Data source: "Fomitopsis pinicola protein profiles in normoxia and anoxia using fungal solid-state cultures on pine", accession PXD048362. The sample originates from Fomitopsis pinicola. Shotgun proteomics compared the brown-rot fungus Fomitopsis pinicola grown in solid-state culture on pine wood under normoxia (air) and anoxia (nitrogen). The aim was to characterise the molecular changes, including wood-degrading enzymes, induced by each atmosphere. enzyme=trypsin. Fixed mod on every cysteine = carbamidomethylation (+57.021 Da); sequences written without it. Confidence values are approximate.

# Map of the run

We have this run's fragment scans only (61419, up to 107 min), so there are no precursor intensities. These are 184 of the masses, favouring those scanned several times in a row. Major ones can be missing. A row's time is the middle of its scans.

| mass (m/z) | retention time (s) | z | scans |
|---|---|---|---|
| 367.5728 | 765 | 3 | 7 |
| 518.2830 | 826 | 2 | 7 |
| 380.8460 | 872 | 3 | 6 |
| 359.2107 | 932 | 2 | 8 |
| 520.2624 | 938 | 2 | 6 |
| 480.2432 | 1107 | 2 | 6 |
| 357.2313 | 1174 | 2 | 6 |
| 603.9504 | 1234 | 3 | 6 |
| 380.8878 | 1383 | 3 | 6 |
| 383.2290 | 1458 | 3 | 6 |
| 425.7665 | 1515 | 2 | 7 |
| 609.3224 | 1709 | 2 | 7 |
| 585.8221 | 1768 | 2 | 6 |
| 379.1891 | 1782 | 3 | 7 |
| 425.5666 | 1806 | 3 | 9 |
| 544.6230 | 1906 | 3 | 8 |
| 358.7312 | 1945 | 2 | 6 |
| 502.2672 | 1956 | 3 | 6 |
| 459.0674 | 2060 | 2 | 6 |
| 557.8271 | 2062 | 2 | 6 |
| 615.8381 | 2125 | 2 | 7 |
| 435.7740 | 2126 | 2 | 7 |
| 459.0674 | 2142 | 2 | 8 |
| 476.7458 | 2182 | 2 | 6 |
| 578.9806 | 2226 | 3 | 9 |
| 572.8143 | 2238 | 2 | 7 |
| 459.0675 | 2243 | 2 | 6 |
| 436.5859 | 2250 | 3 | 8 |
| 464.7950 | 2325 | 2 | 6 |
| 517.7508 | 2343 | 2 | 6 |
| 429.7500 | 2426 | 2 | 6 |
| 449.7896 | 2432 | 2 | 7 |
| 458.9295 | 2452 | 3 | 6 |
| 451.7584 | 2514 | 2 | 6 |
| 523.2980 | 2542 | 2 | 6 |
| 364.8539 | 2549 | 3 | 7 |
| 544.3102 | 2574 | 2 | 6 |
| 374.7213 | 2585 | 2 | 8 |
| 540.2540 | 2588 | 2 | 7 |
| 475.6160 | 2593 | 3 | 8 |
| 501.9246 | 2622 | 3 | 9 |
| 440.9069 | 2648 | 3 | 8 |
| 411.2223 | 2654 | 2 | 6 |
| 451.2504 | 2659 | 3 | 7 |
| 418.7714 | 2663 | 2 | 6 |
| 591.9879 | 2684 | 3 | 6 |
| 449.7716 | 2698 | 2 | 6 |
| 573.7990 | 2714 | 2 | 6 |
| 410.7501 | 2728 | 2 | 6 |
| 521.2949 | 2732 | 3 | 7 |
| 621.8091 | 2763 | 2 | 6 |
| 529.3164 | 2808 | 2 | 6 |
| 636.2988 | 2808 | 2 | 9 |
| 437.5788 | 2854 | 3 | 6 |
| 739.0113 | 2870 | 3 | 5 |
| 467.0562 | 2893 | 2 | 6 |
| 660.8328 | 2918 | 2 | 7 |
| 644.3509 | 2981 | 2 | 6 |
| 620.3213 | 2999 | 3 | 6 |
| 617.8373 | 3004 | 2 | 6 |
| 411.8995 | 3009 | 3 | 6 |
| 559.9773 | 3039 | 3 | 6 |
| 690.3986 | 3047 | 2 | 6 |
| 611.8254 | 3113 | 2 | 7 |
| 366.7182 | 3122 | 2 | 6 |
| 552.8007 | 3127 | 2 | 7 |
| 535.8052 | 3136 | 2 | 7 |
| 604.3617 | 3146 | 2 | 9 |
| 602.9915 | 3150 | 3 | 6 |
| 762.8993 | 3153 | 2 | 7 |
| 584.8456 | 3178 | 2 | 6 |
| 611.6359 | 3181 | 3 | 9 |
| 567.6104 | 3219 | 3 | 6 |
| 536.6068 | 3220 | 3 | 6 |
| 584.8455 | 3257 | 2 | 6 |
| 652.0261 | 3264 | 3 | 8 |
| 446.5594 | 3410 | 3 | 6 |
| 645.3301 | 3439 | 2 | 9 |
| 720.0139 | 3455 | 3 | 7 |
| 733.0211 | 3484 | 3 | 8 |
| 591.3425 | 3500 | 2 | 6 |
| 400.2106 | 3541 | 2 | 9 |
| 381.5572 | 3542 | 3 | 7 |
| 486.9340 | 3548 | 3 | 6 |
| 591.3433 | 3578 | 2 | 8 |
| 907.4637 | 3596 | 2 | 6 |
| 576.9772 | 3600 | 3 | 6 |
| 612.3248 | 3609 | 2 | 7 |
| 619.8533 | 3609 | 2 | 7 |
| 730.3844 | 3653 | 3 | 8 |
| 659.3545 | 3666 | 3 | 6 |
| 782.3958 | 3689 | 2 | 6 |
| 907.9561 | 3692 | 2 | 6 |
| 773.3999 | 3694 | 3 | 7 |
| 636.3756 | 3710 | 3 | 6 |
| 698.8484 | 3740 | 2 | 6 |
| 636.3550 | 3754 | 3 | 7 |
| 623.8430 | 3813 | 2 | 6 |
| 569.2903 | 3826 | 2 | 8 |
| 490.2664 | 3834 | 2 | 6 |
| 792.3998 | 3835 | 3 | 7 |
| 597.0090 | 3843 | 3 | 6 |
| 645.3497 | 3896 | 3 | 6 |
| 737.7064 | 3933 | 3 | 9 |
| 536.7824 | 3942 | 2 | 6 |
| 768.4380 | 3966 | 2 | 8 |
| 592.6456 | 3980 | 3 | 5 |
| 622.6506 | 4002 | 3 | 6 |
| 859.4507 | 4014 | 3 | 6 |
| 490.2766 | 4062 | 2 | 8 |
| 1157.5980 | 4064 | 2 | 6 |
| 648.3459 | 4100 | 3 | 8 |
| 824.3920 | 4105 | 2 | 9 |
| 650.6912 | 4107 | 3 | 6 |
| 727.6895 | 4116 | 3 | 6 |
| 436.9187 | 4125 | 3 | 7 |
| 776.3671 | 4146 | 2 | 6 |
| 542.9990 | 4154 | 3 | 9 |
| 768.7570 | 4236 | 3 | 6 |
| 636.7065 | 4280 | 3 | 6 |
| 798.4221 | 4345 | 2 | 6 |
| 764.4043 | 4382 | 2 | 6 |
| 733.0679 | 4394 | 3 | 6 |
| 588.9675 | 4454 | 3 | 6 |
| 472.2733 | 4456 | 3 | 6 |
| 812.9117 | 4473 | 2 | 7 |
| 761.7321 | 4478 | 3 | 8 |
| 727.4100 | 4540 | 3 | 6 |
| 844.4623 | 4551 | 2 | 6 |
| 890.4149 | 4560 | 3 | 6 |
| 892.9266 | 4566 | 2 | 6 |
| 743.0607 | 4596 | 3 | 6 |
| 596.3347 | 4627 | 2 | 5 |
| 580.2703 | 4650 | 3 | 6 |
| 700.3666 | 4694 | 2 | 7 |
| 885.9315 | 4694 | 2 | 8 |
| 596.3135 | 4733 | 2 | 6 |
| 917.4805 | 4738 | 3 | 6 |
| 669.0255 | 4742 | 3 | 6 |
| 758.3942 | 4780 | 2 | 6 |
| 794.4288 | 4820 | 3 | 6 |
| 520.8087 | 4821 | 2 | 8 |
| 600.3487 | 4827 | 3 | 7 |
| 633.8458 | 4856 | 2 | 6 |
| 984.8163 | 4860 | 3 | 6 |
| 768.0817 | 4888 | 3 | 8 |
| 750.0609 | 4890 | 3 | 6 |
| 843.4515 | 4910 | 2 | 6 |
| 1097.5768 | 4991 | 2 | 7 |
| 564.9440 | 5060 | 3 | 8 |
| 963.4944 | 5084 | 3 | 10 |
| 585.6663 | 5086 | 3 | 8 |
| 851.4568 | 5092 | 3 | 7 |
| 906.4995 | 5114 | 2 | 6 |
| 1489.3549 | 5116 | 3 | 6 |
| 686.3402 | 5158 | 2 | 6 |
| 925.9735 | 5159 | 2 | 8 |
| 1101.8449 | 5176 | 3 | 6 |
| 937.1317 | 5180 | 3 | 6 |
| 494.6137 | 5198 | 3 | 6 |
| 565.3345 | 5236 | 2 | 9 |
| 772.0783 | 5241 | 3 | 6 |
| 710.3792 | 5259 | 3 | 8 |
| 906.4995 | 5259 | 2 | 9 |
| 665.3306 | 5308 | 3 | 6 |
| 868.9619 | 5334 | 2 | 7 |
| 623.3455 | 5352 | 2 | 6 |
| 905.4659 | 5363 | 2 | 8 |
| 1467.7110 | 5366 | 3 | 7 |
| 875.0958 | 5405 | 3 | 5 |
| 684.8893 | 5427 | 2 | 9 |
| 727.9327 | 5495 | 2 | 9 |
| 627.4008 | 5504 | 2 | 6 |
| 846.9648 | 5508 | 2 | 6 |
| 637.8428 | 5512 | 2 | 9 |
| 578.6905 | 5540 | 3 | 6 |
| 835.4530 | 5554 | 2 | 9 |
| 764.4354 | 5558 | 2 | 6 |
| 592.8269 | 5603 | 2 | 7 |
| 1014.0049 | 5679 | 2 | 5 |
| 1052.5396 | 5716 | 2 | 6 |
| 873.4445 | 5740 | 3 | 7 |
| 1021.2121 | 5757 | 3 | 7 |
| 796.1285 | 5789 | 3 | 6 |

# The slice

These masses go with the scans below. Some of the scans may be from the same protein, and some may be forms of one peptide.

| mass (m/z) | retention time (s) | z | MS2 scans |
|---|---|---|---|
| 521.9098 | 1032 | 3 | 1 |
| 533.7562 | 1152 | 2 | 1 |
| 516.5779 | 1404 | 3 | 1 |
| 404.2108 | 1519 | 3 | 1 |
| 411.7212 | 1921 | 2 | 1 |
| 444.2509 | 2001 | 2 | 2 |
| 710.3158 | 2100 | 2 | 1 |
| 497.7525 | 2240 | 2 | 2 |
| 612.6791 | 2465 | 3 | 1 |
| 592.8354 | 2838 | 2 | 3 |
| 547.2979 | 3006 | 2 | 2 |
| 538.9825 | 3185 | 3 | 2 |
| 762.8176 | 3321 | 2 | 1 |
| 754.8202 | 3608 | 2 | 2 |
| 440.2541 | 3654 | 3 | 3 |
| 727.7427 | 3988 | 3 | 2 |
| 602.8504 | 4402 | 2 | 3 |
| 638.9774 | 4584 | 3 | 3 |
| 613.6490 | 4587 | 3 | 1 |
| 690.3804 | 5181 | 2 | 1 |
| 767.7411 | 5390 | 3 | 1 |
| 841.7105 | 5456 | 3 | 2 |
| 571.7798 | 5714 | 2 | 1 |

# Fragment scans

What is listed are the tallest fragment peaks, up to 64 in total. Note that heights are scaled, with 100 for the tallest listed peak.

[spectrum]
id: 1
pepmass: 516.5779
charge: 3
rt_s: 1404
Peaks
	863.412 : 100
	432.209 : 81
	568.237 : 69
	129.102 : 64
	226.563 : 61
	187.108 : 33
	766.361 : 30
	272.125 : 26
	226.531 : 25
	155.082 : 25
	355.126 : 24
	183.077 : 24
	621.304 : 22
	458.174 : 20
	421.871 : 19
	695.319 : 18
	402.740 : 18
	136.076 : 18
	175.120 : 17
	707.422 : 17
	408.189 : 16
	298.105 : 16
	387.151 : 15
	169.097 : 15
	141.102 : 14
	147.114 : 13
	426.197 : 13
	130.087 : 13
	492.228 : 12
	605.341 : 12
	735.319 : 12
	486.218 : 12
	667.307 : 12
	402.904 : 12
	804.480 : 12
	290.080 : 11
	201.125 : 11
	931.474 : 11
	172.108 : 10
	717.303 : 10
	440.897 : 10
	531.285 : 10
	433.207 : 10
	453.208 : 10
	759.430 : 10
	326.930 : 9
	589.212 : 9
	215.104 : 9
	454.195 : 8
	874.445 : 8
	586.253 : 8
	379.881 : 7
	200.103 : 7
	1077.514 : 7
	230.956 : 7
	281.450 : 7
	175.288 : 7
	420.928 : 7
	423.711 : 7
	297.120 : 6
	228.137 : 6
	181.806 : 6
Peak annotations: 863.412 is y7, 432.209 is y7²⁺, 568.237 is b6-H2O, 129.102 is y1-H2O, 187.108 is int. VD-CO, 766.361 is y6, 272.125 is int. DGV, 355.126 is b4-NH3, 183.077 is b2-NH3, 458.174 is int. PACE, 695.319 is y5, 298.105 is b3-NH3, 387.151 is int. DGVD, 169.097 is int. PA, 141.102 is int. PA-CO, 147.114 is y1, 130.087 is y1-NH3, 667.307 is b7-H2O, 290.080 is int. CE, 172.108 is a2, 717.303 is int. PACEMK, 453.208 is b5-H2O, 589.212 is int. PACEM, 215.104 is int. VD, 454.195 is b5-NH3, 586.253 is b6, 200.103 is b2, 1077.514 is y9, 297.120 is b3-H2O
Proposed peptides:
1. QADGVDVPACEMKK (0.99)
From: 5-methyltetrahydropteroyltriglutamate--homocysteine S-methyltransferase (FOMPIDRAFT_1022298, S8EFF6, Fomitopsis schrenkii)

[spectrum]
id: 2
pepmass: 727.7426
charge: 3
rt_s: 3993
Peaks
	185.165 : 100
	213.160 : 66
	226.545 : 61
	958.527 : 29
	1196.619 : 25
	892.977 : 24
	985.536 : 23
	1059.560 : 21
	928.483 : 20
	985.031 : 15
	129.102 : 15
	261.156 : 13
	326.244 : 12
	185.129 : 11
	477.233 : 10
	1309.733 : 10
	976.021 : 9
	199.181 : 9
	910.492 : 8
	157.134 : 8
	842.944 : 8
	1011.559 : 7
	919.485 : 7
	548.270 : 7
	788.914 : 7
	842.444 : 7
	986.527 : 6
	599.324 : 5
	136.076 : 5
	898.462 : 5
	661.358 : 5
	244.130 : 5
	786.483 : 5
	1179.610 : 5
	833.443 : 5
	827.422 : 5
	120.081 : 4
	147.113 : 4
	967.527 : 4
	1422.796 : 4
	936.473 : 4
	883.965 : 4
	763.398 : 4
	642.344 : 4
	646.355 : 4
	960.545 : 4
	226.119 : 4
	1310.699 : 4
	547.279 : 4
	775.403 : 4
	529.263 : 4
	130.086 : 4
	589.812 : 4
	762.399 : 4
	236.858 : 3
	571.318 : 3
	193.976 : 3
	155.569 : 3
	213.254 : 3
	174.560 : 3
Peak annotations: 185.165 is a2, 213.160 is b2, 958.527 is y9, 1196.619 is y11, 892.977 is y17²⁺, 985.536 is y19²⁺ 13C, 1059.560 is y10, 928.483 is y18²⁺, 985.031 is y19²⁺, 129.102 is y1-H2O, 261.156 is y2, 326.244 is b3, 185.129 is int. IA, 477.233 is y4, 1309.733 is y12, 976.021 is y19-H2O²⁺, 157.134 is int. IA-CO, 842.944 is y16²⁺ 13C, 919.485 is y18-H2O²⁺, 548.270 is y5, 842.444 is y16²⁺, 661.358 is y6, 244.130 is y2-NH3, 1179.610 is y11-NH3, 833.443 is y16-H2O²⁺, 147.113 is y1, 1422.796 is y13, 883.965 is y17-H2O²⁺, 646.355 is y12-H2O²⁺, 130.086 is y1-NH3, 589.812 is y11-H2O²⁺, 762.399 is y7
Proposed peptides:
1. VIIATSSSLLHTPVTLASENK (0.99)
From: 5-methyltetrahydropteroyltriglutamate--homocysteine S-methyltransferase (FOMPIDRAFT_1022298, S8EFF6, Fomitopsis schrenkii)

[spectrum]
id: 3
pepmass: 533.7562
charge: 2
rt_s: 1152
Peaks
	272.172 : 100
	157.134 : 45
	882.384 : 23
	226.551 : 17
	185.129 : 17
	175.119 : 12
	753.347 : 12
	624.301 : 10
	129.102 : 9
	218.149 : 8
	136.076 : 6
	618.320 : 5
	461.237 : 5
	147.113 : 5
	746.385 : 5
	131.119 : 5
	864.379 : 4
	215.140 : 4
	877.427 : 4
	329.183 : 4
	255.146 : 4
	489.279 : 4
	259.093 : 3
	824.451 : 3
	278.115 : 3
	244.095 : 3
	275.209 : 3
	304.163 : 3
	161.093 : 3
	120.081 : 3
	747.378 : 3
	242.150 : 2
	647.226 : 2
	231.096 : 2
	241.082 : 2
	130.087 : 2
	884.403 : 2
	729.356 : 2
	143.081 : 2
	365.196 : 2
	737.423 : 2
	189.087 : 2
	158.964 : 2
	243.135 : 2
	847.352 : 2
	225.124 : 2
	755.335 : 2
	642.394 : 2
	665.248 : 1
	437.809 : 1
Peak annotations: 157.134 is a2, 882.384 is y7, 185.129 is b2, 753.347 is y6, 624.301 is y5, 129.102 is y1-H2O, 218.149 is y2, 136.076 is immonium Y, 461.237 is y4, 147.113 is y1, 864.379 is y7-H2O, 329.183 is y3-H2O, 130.087 is y1-NH3
Proposed peptides:
1. ALEEYNEAK (0.99)
From: 5-methyltetrahydropteroyltriglutamate--homocysteine S-methyltransferase (FOMPIDRAFT_1022298, S8EFF6, Fomitopsis schrenkii)

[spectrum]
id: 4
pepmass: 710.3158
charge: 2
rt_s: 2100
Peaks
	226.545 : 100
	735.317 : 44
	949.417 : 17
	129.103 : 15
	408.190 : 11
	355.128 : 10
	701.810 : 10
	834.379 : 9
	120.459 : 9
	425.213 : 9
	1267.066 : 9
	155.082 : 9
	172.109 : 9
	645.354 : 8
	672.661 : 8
Peak annotations: 735.317 is y6, 949.417 is y8, 129.103 is y1-H2O, 355.128 is b4-NH3, 701.810 is precursor-NH3²⁺, 834.379 is y7, 172.109 is a2
Proposed peptides:
1. QADGVDVPACEMK (0.90)
From: 5-methyltetrahydropteroyltriglutamate--homocysteine S-methyltransferase (FOMPIDRAFT_1022298, S8EFF6, Fomitopsis schrenkii)

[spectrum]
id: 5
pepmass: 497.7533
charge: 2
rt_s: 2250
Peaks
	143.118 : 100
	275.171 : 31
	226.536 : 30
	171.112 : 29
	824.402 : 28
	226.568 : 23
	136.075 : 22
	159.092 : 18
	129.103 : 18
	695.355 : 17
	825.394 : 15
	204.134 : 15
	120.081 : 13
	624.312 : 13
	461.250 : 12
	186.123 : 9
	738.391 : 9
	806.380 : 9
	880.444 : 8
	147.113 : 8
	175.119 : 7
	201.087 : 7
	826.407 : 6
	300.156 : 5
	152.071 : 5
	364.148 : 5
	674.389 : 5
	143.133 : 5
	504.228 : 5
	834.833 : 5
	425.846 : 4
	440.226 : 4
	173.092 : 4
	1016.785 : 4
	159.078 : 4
Peak annotations: 143.118 is a2, 275.171 is y3, 171.112 is b2, 824.402 is y7, 136.075 is immonium Y, 159.092 is immonium W, 129.103 is y1-H2O, 695.355 is y6, 204.134 is y2, 624.312 is y5, 461.250 is y4, 186.123 is y2-H2O, 806.380 is y7-H2O, 147.113 is y1, 201.087 is int. EA, 300.156 is b3, 364.148 is int. EAY, 173.092 is int. EA-CO
Proposed peptides:
1. AVEAYWAGK (0.99)
From: 5-methyltetrahydropteroyltriglutamate--homocysteine S-methyltransferase (FOMPIDRAFT_1022298, S8EFF6, Fomitopsis schrenkii)

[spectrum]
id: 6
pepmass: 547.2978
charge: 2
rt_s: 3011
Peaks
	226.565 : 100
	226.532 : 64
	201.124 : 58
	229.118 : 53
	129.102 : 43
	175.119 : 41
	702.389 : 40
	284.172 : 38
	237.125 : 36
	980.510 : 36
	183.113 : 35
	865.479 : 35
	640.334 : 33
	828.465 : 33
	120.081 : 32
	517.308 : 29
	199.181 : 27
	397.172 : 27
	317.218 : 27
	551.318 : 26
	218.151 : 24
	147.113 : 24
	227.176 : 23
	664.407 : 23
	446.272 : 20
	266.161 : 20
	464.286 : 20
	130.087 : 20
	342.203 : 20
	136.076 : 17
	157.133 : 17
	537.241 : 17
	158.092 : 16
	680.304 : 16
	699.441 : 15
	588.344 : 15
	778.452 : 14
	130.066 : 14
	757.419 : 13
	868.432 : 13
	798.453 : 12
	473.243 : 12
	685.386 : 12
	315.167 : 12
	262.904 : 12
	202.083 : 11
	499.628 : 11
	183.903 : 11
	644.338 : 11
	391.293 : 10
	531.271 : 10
Peak annotations: 201.124 is a2, 229.118 is b2, 129.102 is y1-H2O, 980.510 is y9, 865.479 is y8, 120.081 is immonium F, 317.218 is y3, 551.318 is y5, 218.151 is y2, 147.113 is y1, 664.407 is y6, 464.286 is y4, 130.087 is y1-NH3, 778.452 is y7, 315.167 is int. SNL
Proposed peptides:
1. LDSNLSFVAK (0.99)
From: 5-methyltetrahydropteroyltriglutamate--homocysteine S-methyltransferase (FOMPIDRAFT_1022298, S8EFF6, Fomitopsis schrenkii)

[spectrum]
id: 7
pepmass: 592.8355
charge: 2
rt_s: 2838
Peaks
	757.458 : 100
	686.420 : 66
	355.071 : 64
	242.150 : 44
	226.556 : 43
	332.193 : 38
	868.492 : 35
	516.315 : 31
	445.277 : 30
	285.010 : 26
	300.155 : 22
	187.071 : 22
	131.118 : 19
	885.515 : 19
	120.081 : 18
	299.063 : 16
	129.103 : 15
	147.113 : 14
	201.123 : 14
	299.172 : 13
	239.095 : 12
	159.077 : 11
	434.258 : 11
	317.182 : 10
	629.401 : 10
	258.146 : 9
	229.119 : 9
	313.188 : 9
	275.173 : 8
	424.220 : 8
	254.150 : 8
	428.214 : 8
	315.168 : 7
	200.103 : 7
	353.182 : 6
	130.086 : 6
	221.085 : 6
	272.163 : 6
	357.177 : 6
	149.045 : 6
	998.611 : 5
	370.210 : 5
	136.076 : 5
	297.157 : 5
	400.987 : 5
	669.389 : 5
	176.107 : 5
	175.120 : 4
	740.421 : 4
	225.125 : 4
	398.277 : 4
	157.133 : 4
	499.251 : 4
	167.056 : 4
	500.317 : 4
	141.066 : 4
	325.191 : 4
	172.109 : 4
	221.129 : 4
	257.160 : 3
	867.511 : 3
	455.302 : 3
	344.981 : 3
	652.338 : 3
Peak annotations: 757.458 is y8, 686.420 is y7, 242.150 is int. LQ, 332.193 is y3, 868.492 is y9-NH3, 516.315 is y5, 445.277 is y4, 300.155 is b3, 187.071 is b2, 885.515 is y9, 129.103 is y1-H2O, 147.113 is y1, 201.123 is int. DL-CO, 299.172 is int. LGQ, 159.077 is a2, 629.401 is y6, 258.146 is y2-NH3, 229.119 is int. DL, 313.188 is int. LQA, 275.173 is y2, 428.214 is b4, 315.168 is y3-NH3, 200.103 is int. QA, 130.086 is y1-NH3, 272.163 is a3, 357.177 is int. DLQ, 370.210 is int. LQAG, 669.389 is y7-NH3, 499.251 is b5, 172.109 is int. QA-CO, 257.160 is y2-H2O
Proposed peptides:
1. ADLQAGLALGQK (0.99)
From: 5-methyltetrahydropteroyltriglutamate--homocysteine S-methyltransferase (FOMPIDRAFT_1022298, S8EFF6, Fomitopsis schrenkii)

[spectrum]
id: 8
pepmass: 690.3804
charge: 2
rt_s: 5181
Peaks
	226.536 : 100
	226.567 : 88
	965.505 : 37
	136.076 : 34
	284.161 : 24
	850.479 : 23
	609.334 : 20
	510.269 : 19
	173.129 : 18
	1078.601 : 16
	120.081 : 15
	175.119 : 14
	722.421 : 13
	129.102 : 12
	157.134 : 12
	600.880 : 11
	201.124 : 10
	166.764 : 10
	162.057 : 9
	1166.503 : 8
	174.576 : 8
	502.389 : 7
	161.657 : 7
Peak annotations: 965.505 is y8, 284.161 is b3-H2O, 850.479 is y7, 609.334 is y5, 510.269 is y4, 173.129 is a2, 1078.601 is y9, 120.081 is immonium F, 175.119 is y1, 722.421 is y6, 201.124 is b2
Proposed peptides:
1. LSTLDQLVTSFR (0.99)
From: Piwi domain-containing protein (FOMPIDRAFT_1062015, S8DWH4, Fomitopsis schrenkii)

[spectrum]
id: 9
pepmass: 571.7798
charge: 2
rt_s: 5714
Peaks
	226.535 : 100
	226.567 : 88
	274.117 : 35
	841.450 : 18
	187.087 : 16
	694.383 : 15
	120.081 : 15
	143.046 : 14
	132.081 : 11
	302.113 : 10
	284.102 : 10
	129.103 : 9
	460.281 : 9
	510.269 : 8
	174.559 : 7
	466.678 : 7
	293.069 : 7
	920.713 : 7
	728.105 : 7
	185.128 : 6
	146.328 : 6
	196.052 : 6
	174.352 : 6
Peak annotations: 274.117 is a2, 841.450 is y7, 694.383 is y6, 120.081 is immonium F, 302.113 is b2, 284.102 is b2-H2O, 129.103 is y1-H2O, 460.281 is y4
Proposed peptides:
1. DWFSFALEK (0.90)
From: 5-methyltetrahydropteroyltriglutamate--homocysteine S-methyltransferase (FOMPIDRAFT_1022298, S8EFF6, Fomitopsis schrenkii)

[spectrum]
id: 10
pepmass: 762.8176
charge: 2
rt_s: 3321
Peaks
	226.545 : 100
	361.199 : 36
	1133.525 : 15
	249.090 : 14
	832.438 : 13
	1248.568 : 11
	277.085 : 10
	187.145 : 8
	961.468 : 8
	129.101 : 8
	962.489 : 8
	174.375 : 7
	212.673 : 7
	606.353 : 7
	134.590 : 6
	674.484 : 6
Peak annotations: 361.199 is y2, 1133.525 is y10, 249.090 is a2, 832.438 is y7, 1248.568 is y11, 277.085 is b2, 961.468 is y8
Proposed peptides:
1. M[Oxidation]EDGDEAALTDWR (0.90)
From: arginine--tRNA ligase (DAEQUDRAFT_725965, A0A165QVC7, Daedalea quercina)

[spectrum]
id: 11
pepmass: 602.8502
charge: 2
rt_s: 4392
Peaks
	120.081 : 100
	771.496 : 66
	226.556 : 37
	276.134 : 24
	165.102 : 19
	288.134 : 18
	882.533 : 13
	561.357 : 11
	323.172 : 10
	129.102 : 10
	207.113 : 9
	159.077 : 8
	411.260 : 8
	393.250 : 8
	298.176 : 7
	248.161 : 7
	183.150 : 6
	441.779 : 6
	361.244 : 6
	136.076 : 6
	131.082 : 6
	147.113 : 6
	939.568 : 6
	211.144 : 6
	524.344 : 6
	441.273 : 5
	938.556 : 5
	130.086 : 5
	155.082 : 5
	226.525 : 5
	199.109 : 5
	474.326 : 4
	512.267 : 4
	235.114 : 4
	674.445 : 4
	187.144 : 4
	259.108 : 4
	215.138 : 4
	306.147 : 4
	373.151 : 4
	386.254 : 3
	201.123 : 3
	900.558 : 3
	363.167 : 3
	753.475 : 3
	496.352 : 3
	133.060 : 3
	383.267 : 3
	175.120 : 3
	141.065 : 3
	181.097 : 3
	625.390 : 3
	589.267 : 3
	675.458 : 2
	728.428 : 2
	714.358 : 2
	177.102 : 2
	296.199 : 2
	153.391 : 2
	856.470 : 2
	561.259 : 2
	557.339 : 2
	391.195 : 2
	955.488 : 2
Peak annotations: 120.081 is immonium F, 771.496 is y7, 276.134 is int. FQ, 288.134 is b3-H2O, 882.533 is y8-NH3, 561.357 is y5, 129.102 is y1-H2O, 159.077 is b2, 411.260 is int. PISL, 298.176 is int. PIS, 248.161 is y2, 183.150 is int. PI-CO, 361.244 is y3, 131.082 is a2, 147.113 is y1, 211.144 is int. PI, 524.344 is int. PISLL, 441.273 is y8-H2O²⁺, 130.086 is y1-NH3, 474.326 is y4, 674.445 is y6, 187.144 is int. LT-CO, 215.138 is int. LT, 306.147 is b3, 386.254 is y7²⁺, 201.123 is int. IS, 363.167 is int. SFQ, 141.065 is b2-H2O, 625.390 is int. PISLLT
Proposed peptides:
1. ASFQPISLLTK (0.99)
From: 5-methyltetrahydropteroyltriglutamate--homocysteine S-methyltransferase (FOMPIDRAFT_1022298, S8EFF6, Fomitopsis schrenkii)

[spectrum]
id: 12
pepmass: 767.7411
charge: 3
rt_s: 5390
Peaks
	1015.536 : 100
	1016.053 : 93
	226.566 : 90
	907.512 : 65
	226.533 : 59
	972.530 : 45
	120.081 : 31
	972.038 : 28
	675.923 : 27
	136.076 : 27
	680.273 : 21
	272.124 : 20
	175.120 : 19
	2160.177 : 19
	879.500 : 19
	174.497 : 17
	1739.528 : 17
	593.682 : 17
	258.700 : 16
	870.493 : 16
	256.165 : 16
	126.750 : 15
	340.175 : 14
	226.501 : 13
Peak annotations: 1015.536 is y17²⁺, 907.512 is y15²⁺, 972.038 is y16²⁺, 675.923 is y11²⁺, 136.076 is immonium Y, 272.124 is b3, 175.120 is y1, 870.493 is y14-NH3²⁺
Proposed peptides:
1. DGVSEGQYDLVLREELPLIR (0.90)
From: Piwi domain-containing protein (FOMPIDRAFT_1062015, S8DWH4, Fomitopsis schrenkii)

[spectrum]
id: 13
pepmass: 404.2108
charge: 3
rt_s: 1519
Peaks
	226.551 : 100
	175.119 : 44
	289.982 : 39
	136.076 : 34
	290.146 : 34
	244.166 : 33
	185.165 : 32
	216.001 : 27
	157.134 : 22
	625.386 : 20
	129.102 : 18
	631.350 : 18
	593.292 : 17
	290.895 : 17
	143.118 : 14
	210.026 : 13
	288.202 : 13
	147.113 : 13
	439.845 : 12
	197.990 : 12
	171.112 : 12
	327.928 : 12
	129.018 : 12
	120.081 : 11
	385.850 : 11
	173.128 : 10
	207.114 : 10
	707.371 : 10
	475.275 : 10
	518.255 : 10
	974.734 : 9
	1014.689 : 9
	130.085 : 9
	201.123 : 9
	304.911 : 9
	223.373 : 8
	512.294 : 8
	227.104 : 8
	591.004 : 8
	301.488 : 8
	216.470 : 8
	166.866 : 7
Peak annotations: 175.119 is y1, 290.146 is y2, 143.118 is a2, 171.112 is b2, 518.255 is y4
Proposed peptides:
1. LGGTNHLLDDR (0.99)
From: Piwi domain-containing protein (FOMPIDRAFT_1062015, S8DWH4, Fomitopsis schrenkii)

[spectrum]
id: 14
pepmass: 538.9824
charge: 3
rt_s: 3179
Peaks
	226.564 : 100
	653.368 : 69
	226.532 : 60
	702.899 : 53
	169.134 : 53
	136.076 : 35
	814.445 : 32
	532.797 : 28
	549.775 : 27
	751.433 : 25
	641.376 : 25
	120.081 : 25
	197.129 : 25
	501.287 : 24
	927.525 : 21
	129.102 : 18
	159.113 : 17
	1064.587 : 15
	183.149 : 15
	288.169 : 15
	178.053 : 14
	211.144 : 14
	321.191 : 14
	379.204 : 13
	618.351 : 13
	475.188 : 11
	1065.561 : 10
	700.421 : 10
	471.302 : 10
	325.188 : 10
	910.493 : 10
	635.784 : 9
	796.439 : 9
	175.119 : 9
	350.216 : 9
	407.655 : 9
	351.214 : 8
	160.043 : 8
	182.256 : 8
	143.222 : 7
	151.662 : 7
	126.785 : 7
Peak annotations: 653.368 is y12²⁺, 702.899 is y13²⁺, 814.445 is y7, 532.797 is y9²⁺, 751.433 is y14²⁺, 501.287 is y14³⁺, 927.525 is y8, 129.102 is y1-H2O, 1064.587 is y9, 183.149 is a2, 211.144 is b2, 471.302 is y4, 325.188 is int. PVAG, 910.493 is y8-NH3, 796.439 is y7-H2O, 350.216 is y6²⁺
Proposed peptides:
1. LPVAGLHIDLDRAPK (0.99)
From: 5-methyltetrahydropteroyltriglutamate--homocysteine S-methyltransferase (FOMPIDRAFT_1022298, S8EFF6, Fomitopsis schrenkii)

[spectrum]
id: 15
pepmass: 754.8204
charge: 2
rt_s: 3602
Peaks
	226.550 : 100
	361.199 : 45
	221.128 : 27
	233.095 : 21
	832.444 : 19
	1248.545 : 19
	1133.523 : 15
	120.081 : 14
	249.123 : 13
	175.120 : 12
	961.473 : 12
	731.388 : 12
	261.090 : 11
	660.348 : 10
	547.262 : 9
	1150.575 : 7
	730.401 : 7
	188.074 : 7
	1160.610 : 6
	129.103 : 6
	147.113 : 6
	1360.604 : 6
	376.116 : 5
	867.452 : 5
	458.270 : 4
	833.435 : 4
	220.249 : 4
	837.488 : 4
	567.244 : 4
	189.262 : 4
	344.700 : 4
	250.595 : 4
Compared with scan 10, the neutral mass is about 15.99 Da lighter. The peaks in common include scan 10's y2, y7, y8, y10 and y11. Moved by the same mass: that scan's b2 to 261.090.
Peak annotations: 361.199 is y2, 233.095 is a2, 832.444 is y7, 1248.545 is y11, 1133.523 is y10, 175.120 is y1, 961.473 is y8, 261.090 is b2, 376.116 is b3
Proposed peptides:
1. MEDGDEAALTDWR (0.99)
From: arginine--tRNA ligase (DAEQUDRAFT_725965, A0A165QVC7, Daedalea quercina)

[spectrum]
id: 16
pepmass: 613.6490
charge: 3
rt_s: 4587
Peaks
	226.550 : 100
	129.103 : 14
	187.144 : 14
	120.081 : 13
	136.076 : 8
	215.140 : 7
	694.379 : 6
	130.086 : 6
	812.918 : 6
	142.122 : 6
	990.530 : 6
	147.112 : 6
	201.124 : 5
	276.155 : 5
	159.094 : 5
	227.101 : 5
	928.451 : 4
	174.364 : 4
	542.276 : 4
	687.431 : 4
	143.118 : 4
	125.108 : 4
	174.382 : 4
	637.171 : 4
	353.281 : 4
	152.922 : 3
Peak annotations: 129.103 is y1-H2O, 187.144 is a2, 120.081 is immonium F, 215.140 is b2, 694.379 is y6, 130.086 is y1-NH3, 812.918 is y13²⁺, 147.112 is y1, 276.155 is y2, 159.094 is immonium W, 542.276 is y13³⁺
Proposed peptides:
1. LTPEQKDWFSFALEK (0.90)
From: 5-methyltetrahydropteroyltriglutamate--homocysteine S-methyltransferase (FOMPIDRAFT_1022298, S8EFF6, Fomitopsis schrenkii)

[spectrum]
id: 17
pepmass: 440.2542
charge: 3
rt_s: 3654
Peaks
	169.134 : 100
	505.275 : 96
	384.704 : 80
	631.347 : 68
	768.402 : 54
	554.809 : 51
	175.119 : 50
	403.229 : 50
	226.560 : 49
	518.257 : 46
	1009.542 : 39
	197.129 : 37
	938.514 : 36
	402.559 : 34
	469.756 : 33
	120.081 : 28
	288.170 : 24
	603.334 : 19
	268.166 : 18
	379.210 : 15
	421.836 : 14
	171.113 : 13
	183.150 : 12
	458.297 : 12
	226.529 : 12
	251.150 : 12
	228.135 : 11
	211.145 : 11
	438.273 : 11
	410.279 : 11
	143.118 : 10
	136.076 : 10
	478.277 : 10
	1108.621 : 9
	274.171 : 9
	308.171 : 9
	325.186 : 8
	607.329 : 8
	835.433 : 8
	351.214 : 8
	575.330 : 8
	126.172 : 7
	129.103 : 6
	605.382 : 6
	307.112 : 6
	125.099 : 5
Compared with scan 14, this peptide measures about 296.18 Da lighter. Recurring here: that scan's b2. Moved by the same mass, divided by the ion's charge: that scan's y4 to 175.119 (y1 here), y7 to 518.257 (y4 here), y8 to 631.347 (y5 here), y9 to 768.402 (y6 here), y9²⁺ to 384.704 (y6²⁺ here).
Peak annotations: 169.134 is int. PV-CO, 505.275 is y9²⁺, 384.704 is y6²⁺, 631.347 is y5, 768.402 is y6, 554.809 is y10²⁺, 175.119 is y1, 403.229 is y3, 518.257 is y4, 1009.542 is y9, 197.129 is int. PV, 938.514 is y8, 402.559 is y11³⁺, 469.756 is y8²⁺, 603.334 is y11²⁺, 268.166 is int. PVA, 379.210 is int. AGLH, 171.113 is int. VA, 183.150 is a2, 251.150 is int. LH, 228.135 is int. VAG, 211.145 is b2, 438.273 is b5, 410.279 is a5, 143.118 is int. VA-CO, 1108.621 is y10, 308.171 is int. GLH, 325.186 is int. PVAG, 575.330 is int. PVAGLH
Proposed peptides:
1. LPVAGLHIDLDR (0.99)
From: 5-methyltetrahydropteroyltriglutamate--homocysteine S-methyltransferase (FOMPIDRAFT_1022298, S8EFF6, Fomitopsis schrenkii)

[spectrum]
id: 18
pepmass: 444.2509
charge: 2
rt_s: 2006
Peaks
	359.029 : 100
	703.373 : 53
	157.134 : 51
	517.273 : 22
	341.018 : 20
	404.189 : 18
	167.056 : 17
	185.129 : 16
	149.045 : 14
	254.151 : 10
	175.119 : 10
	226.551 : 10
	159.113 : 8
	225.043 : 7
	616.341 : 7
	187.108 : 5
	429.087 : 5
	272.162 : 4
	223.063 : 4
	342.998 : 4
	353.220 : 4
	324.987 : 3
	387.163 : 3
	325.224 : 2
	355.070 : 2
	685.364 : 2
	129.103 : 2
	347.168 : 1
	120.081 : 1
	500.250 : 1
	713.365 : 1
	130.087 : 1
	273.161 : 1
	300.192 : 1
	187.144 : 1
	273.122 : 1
Peak annotations: 703.373 is y7, 157.134 is a2, 517.273 is y5, 404.189 is y4, 185.129 is b2, 254.151 is b3-H2O, 175.119 is y1, 159.113 is int. SV-CO, 616.341 is y6, 187.108 is int. SV, 272.162 is b3, 353.220 is b4-H2O, 387.163 is y4-NH3, 685.364 is y7-H2O, 347.168 is y3, 500.250 is y5-NH3, 300.192 is int. ISV, 273.122 is y2-NH3
Proposed peptides:
1. AISVLGGDR (0.99)
From: 5-methyltetrahydropteroyltriglutamate--homocysteine S-methyltransferase (FOMPIDRAFT_1022298, S8EFF6, Fomitopsis schrenkii)

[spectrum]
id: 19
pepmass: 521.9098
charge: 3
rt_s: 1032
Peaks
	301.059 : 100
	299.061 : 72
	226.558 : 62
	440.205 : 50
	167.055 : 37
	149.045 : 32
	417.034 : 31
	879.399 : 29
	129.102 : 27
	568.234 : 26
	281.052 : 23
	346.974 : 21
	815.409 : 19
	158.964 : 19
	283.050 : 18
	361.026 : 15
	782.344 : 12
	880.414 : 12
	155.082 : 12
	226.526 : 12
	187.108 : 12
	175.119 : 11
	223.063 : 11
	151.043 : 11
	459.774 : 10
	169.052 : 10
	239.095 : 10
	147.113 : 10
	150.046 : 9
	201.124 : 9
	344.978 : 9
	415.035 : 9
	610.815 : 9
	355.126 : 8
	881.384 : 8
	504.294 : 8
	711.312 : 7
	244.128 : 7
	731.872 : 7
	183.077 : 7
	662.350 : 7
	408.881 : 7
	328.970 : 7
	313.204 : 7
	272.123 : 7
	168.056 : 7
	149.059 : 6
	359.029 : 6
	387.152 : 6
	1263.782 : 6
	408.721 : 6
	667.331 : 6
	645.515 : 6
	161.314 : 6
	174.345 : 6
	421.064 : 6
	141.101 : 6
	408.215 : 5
Relative to scan 1, this peptide measures about 16.00 Da heavier. Recurring here: that scan's y1. Moved by the same mass, divided by the ion's charge: scan 1's y5 to 711.312, y6 to 782.344, y7 to 879.399, y7²⁺ to 440.205.
Peak annotations: 440.205 is y7²⁺, 879.399 is y7, 129.102 is y1-H2O, 568.234 is b6-H2O, 815.409 is y7-CH4SO, 782.344 is y6, 147.113 is y1, 355.126 is b4-NH3, 711.312 is y5, 183.077 is b2-NH3
Proposed peptides:
1. QADGVDVPACEM[Oxidation]KK (0.90)
From: 5-methyltetrahydropteroyltriglutamate--homocysteine S-methyltransferase (FOMPIDRAFT_1022298, S8EFF6, Fomitopsis schrenkii)

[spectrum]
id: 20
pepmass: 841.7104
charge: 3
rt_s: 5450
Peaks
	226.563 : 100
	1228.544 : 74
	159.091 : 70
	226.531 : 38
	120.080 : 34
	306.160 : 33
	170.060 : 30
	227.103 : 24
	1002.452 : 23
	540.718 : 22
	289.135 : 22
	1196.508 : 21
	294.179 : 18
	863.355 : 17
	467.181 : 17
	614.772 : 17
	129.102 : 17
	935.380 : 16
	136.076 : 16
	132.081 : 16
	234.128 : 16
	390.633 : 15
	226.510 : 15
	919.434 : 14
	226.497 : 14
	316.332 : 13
Peak annotations: 1228.544 is y10, 159.091 is immonium W, 120.080 is immonium F, 306.160 is a2, 227.103 is int. PE, 1002.452 is y8, 540.718 is b8-NH3²⁺, 1196.508 is b9, 294.179 is y2, 467.181 is b7-NH3²⁺, 614.772 is y10²⁺, 129.102 is y1-H2O, 136.076 is immonium Y
Proposed peptides:
1. WFDSNYHFVVPEFSEETDFK (0.60)
2. another sequence or form (0.40)
From: 5-methyltetrahydropteroyltriglutamate--homocysteine S-methyltransferase (FOMPIDRAFT_1022298, S8EFF6, Fomitopsis schrenkii), if the peptide is right

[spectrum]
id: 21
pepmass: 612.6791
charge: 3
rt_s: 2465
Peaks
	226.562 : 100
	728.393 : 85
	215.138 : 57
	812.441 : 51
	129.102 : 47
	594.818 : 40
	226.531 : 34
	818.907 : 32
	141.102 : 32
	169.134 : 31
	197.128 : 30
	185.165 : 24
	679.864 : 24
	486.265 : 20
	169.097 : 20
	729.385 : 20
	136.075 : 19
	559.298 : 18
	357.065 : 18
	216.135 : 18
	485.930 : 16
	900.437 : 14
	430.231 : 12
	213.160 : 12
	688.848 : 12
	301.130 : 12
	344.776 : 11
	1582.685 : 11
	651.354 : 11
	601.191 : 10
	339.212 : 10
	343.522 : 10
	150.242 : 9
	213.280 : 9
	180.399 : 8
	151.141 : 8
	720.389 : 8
Peak annotations: 728.393 is y13²⁺, 812.441 is y15²⁺, 594.818 is y10²⁺, 185.165 is a2, 679.864 is y12²⁺, 136.075 is immonium Y, 559.298 is y9²⁺, 213.160 is b2, 651.354 is y11²⁺
Proposed peptides:
1. VLPAPGIAYQQGRPNVR (0.90)
From: Piwi domain-containing protein (FOMPIDRAFT_1062015, S8DWH4, Fomitopsis schrenkii)

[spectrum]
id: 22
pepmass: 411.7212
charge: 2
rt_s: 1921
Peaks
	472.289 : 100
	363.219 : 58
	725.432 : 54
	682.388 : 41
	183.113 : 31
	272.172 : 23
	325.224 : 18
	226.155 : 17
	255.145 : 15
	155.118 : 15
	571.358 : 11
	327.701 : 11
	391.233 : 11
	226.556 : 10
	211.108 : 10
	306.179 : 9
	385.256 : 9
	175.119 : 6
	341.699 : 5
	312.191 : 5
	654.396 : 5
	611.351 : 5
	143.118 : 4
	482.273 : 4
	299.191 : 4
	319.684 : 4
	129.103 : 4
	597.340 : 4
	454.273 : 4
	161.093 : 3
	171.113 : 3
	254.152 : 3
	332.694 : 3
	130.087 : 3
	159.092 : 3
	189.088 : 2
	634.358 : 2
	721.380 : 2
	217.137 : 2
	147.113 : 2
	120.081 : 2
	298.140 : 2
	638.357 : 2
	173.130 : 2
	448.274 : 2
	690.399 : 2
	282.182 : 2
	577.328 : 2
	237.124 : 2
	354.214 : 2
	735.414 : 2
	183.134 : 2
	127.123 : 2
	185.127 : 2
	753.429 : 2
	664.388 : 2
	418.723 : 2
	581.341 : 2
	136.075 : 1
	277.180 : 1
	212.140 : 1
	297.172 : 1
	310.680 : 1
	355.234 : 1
Peak annotations: 129.103 is y1-H2O, 161.093 is a2, 130.087 is y1-NH3, 159.092 is immonium W, 189.088 is b2, 634.358 is y5, 721.380 is y6, 147.113 is y1, 448.274 is y4
Proposed peptides:
1. TSWTSLK (0.60)
2. another sequence or form (0.40)
From: 5-methyltetrahydropteroyltriglutamate--homocysteine S-methyltransferase (FOMPIDRAFT_1022298, S8EFF6, Fomitopsis schrenkii), if the peptide is right

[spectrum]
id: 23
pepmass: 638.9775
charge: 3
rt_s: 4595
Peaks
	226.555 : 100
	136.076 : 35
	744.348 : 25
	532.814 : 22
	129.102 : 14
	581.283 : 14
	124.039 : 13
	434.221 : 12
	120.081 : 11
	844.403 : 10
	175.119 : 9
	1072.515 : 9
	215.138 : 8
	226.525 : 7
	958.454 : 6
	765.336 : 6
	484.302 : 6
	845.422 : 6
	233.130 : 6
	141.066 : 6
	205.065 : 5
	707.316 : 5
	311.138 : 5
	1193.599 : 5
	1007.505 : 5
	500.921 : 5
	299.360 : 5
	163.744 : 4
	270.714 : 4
Peak annotations: 136.076 is immonium Y, 744.348 is y6, 581.283 is y5, 434.221 is y4, 120.081 is immonium F, 844.403 is b8, 175.119 is y1, 1072.515 is b10, 958.454 is y8
Proposed peptides:
1. YTGHNLSALDVYFAMGR (0.90)
From: 5-methyltetrahydropteroyltriglutamate--homocysteine S-methyltransferase (FOMPIDRAFT_1022298, S8EFF6, Fomitopsis schrenkii)

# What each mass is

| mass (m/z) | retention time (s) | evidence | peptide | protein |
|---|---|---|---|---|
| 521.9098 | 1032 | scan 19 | QADGVDVPACEM[Oxidation]KK | 5-methyltetrahydropteroyltriglutamate--homocysteine S-methyltransferase (S8EFF6) |
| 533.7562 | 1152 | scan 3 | ALEEYNEAK | 5-methyltetrahydropteroyltriglutamate--homocysteine S-methyltransferase (S8EFF6) |
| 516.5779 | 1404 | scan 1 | QADGVDVPACEMKK | 5-methyltetrahydropteroyltriglutamate--homocysteine S-methyltransferase (S8EFF6) |
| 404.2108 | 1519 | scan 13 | LGGTNHLLDDR | Piwi domain-containing protein (S8DWH4) |
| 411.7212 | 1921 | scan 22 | TSWTSLK (uncertain) | 5-methyltetrahydropteroyltriglutamate--homocysteine S-methyltransferase (S8EFF6), if the peptide is right |
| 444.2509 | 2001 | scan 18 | AISVLGGDR | 5-methyltetrahydropteroyltriglutamate--homocysteine S-methyltransferase (S8EFF6) |
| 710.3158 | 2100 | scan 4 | QADGVDVPACEMK | 5-methyltetrahydropteroyltriglutamate--homocysteine S-methyltransferase (S8EFF6) |
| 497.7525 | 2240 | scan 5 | AVEAYWAGK | 5-methyltetrahydropteroyltriglutamate--homocysteine S-methyltransferase (S8EFF6) |
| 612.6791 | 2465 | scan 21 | VLPAPGIAYQQGRPNVR | Piwi domain-containing protein (S8DWH4) |
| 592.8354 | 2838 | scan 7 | ADLQAGLALGQK | 5-methyltetrahydropteroyltriglutamate--homocysteine S-methyltransferase (S8EFF6) |
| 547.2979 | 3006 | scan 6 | LDSNLSFVAK | 5-methyltetrahydropteroyltriglutamate--homocysteine S-methyltransferase (S8EFF6) |
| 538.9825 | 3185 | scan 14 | LPVAGLHIDLDRAPK | 5-methyltetrahydropteroyltriglutamate--homocysteine S-methyltransferase (S8EFF6) |
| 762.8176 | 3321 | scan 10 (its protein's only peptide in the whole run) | M[Oxidation]EDGDEAALTDWR | arginine--tRNA ligase (A0A165QVC7) (rests on one peptide) |
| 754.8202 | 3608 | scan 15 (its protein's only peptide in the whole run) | MEDGDEAALTDWR | arginine--tRNA ligase (A0A165QVC7) (rests on one peptide) |
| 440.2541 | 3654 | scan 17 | LPVAGLHIDLDR | 5-methyltetrahydropteroyltriglutamate--homocysteine S-methyltransferase (S8EFF6) |
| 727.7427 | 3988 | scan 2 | VIIATSSSLLHTPVTLASENK | 5-methyltetrahydropteroyltriglutamate--homocysteine S-methyltransferase (S8EFF6) |
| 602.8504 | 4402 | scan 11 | ASFQPISLLTK | 5-methyltetrahydropteroyltriglutamate--homocysteine S-methyltransferase (S8EFF6) |
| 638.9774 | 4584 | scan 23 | YTGHNLSALDVYFAMGR | 5-methyltetrahydropteroyltriglutamate--homocysteine S-methyltransferase (S8EFF6) |
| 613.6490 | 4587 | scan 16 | LTPEQKDWFSFALEK | 5-methyltetrahydropteroyltriglutamate--homocysteine S-methyltransferase (S8EFF6) |
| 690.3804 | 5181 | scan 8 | LSTLDQLVTSFR | Piwi domain-containing protein (S8DWH4) |
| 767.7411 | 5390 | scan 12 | DGVSEGQYDLVLREELPLIR | Piwi domain-containing protein (S8DWH4) |
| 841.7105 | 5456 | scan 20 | WFDSNYHFVVPEFSEETDFK (uncertain) | 5-methyltetrahydropteroyltriglutamate--homocysteine S-methyltransferase (S8EFF6), if the peptide is right |
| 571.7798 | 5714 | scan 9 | DWFSFALEK | 5-methyltetrahydropteroyltriglutamate--homocysteine S-methyltransferase (S8EFF6) |

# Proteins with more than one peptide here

- Scans 1, 2, 3, 4, 5, 6, 7, 9, 11, 14, 16, 17, 18, 19 and 23: 14 peptides of 5-methyltetrahydropteroyltriglutamate--homocysteine S-methyltransferase (FOMPIDRAFT_1022298, S8EFF6, Fomitopsis schrenkii). These scans cover residues 21-29, 83-99, 102-115, 141-149, 177-187, 249-273 and 302-358 of its 765 residues. Scans 20 and 22 may belong here too.
- Scans 8, 12, 13 and 21: 4 peptides of Piwi domain-containing protein (FOMPIDRAFT_1062015, S8DWH4, Fomitopsis schrenkii). These scans cover residues 128-139, 529-545, 706-716 and 810-829 of its 1009 residues.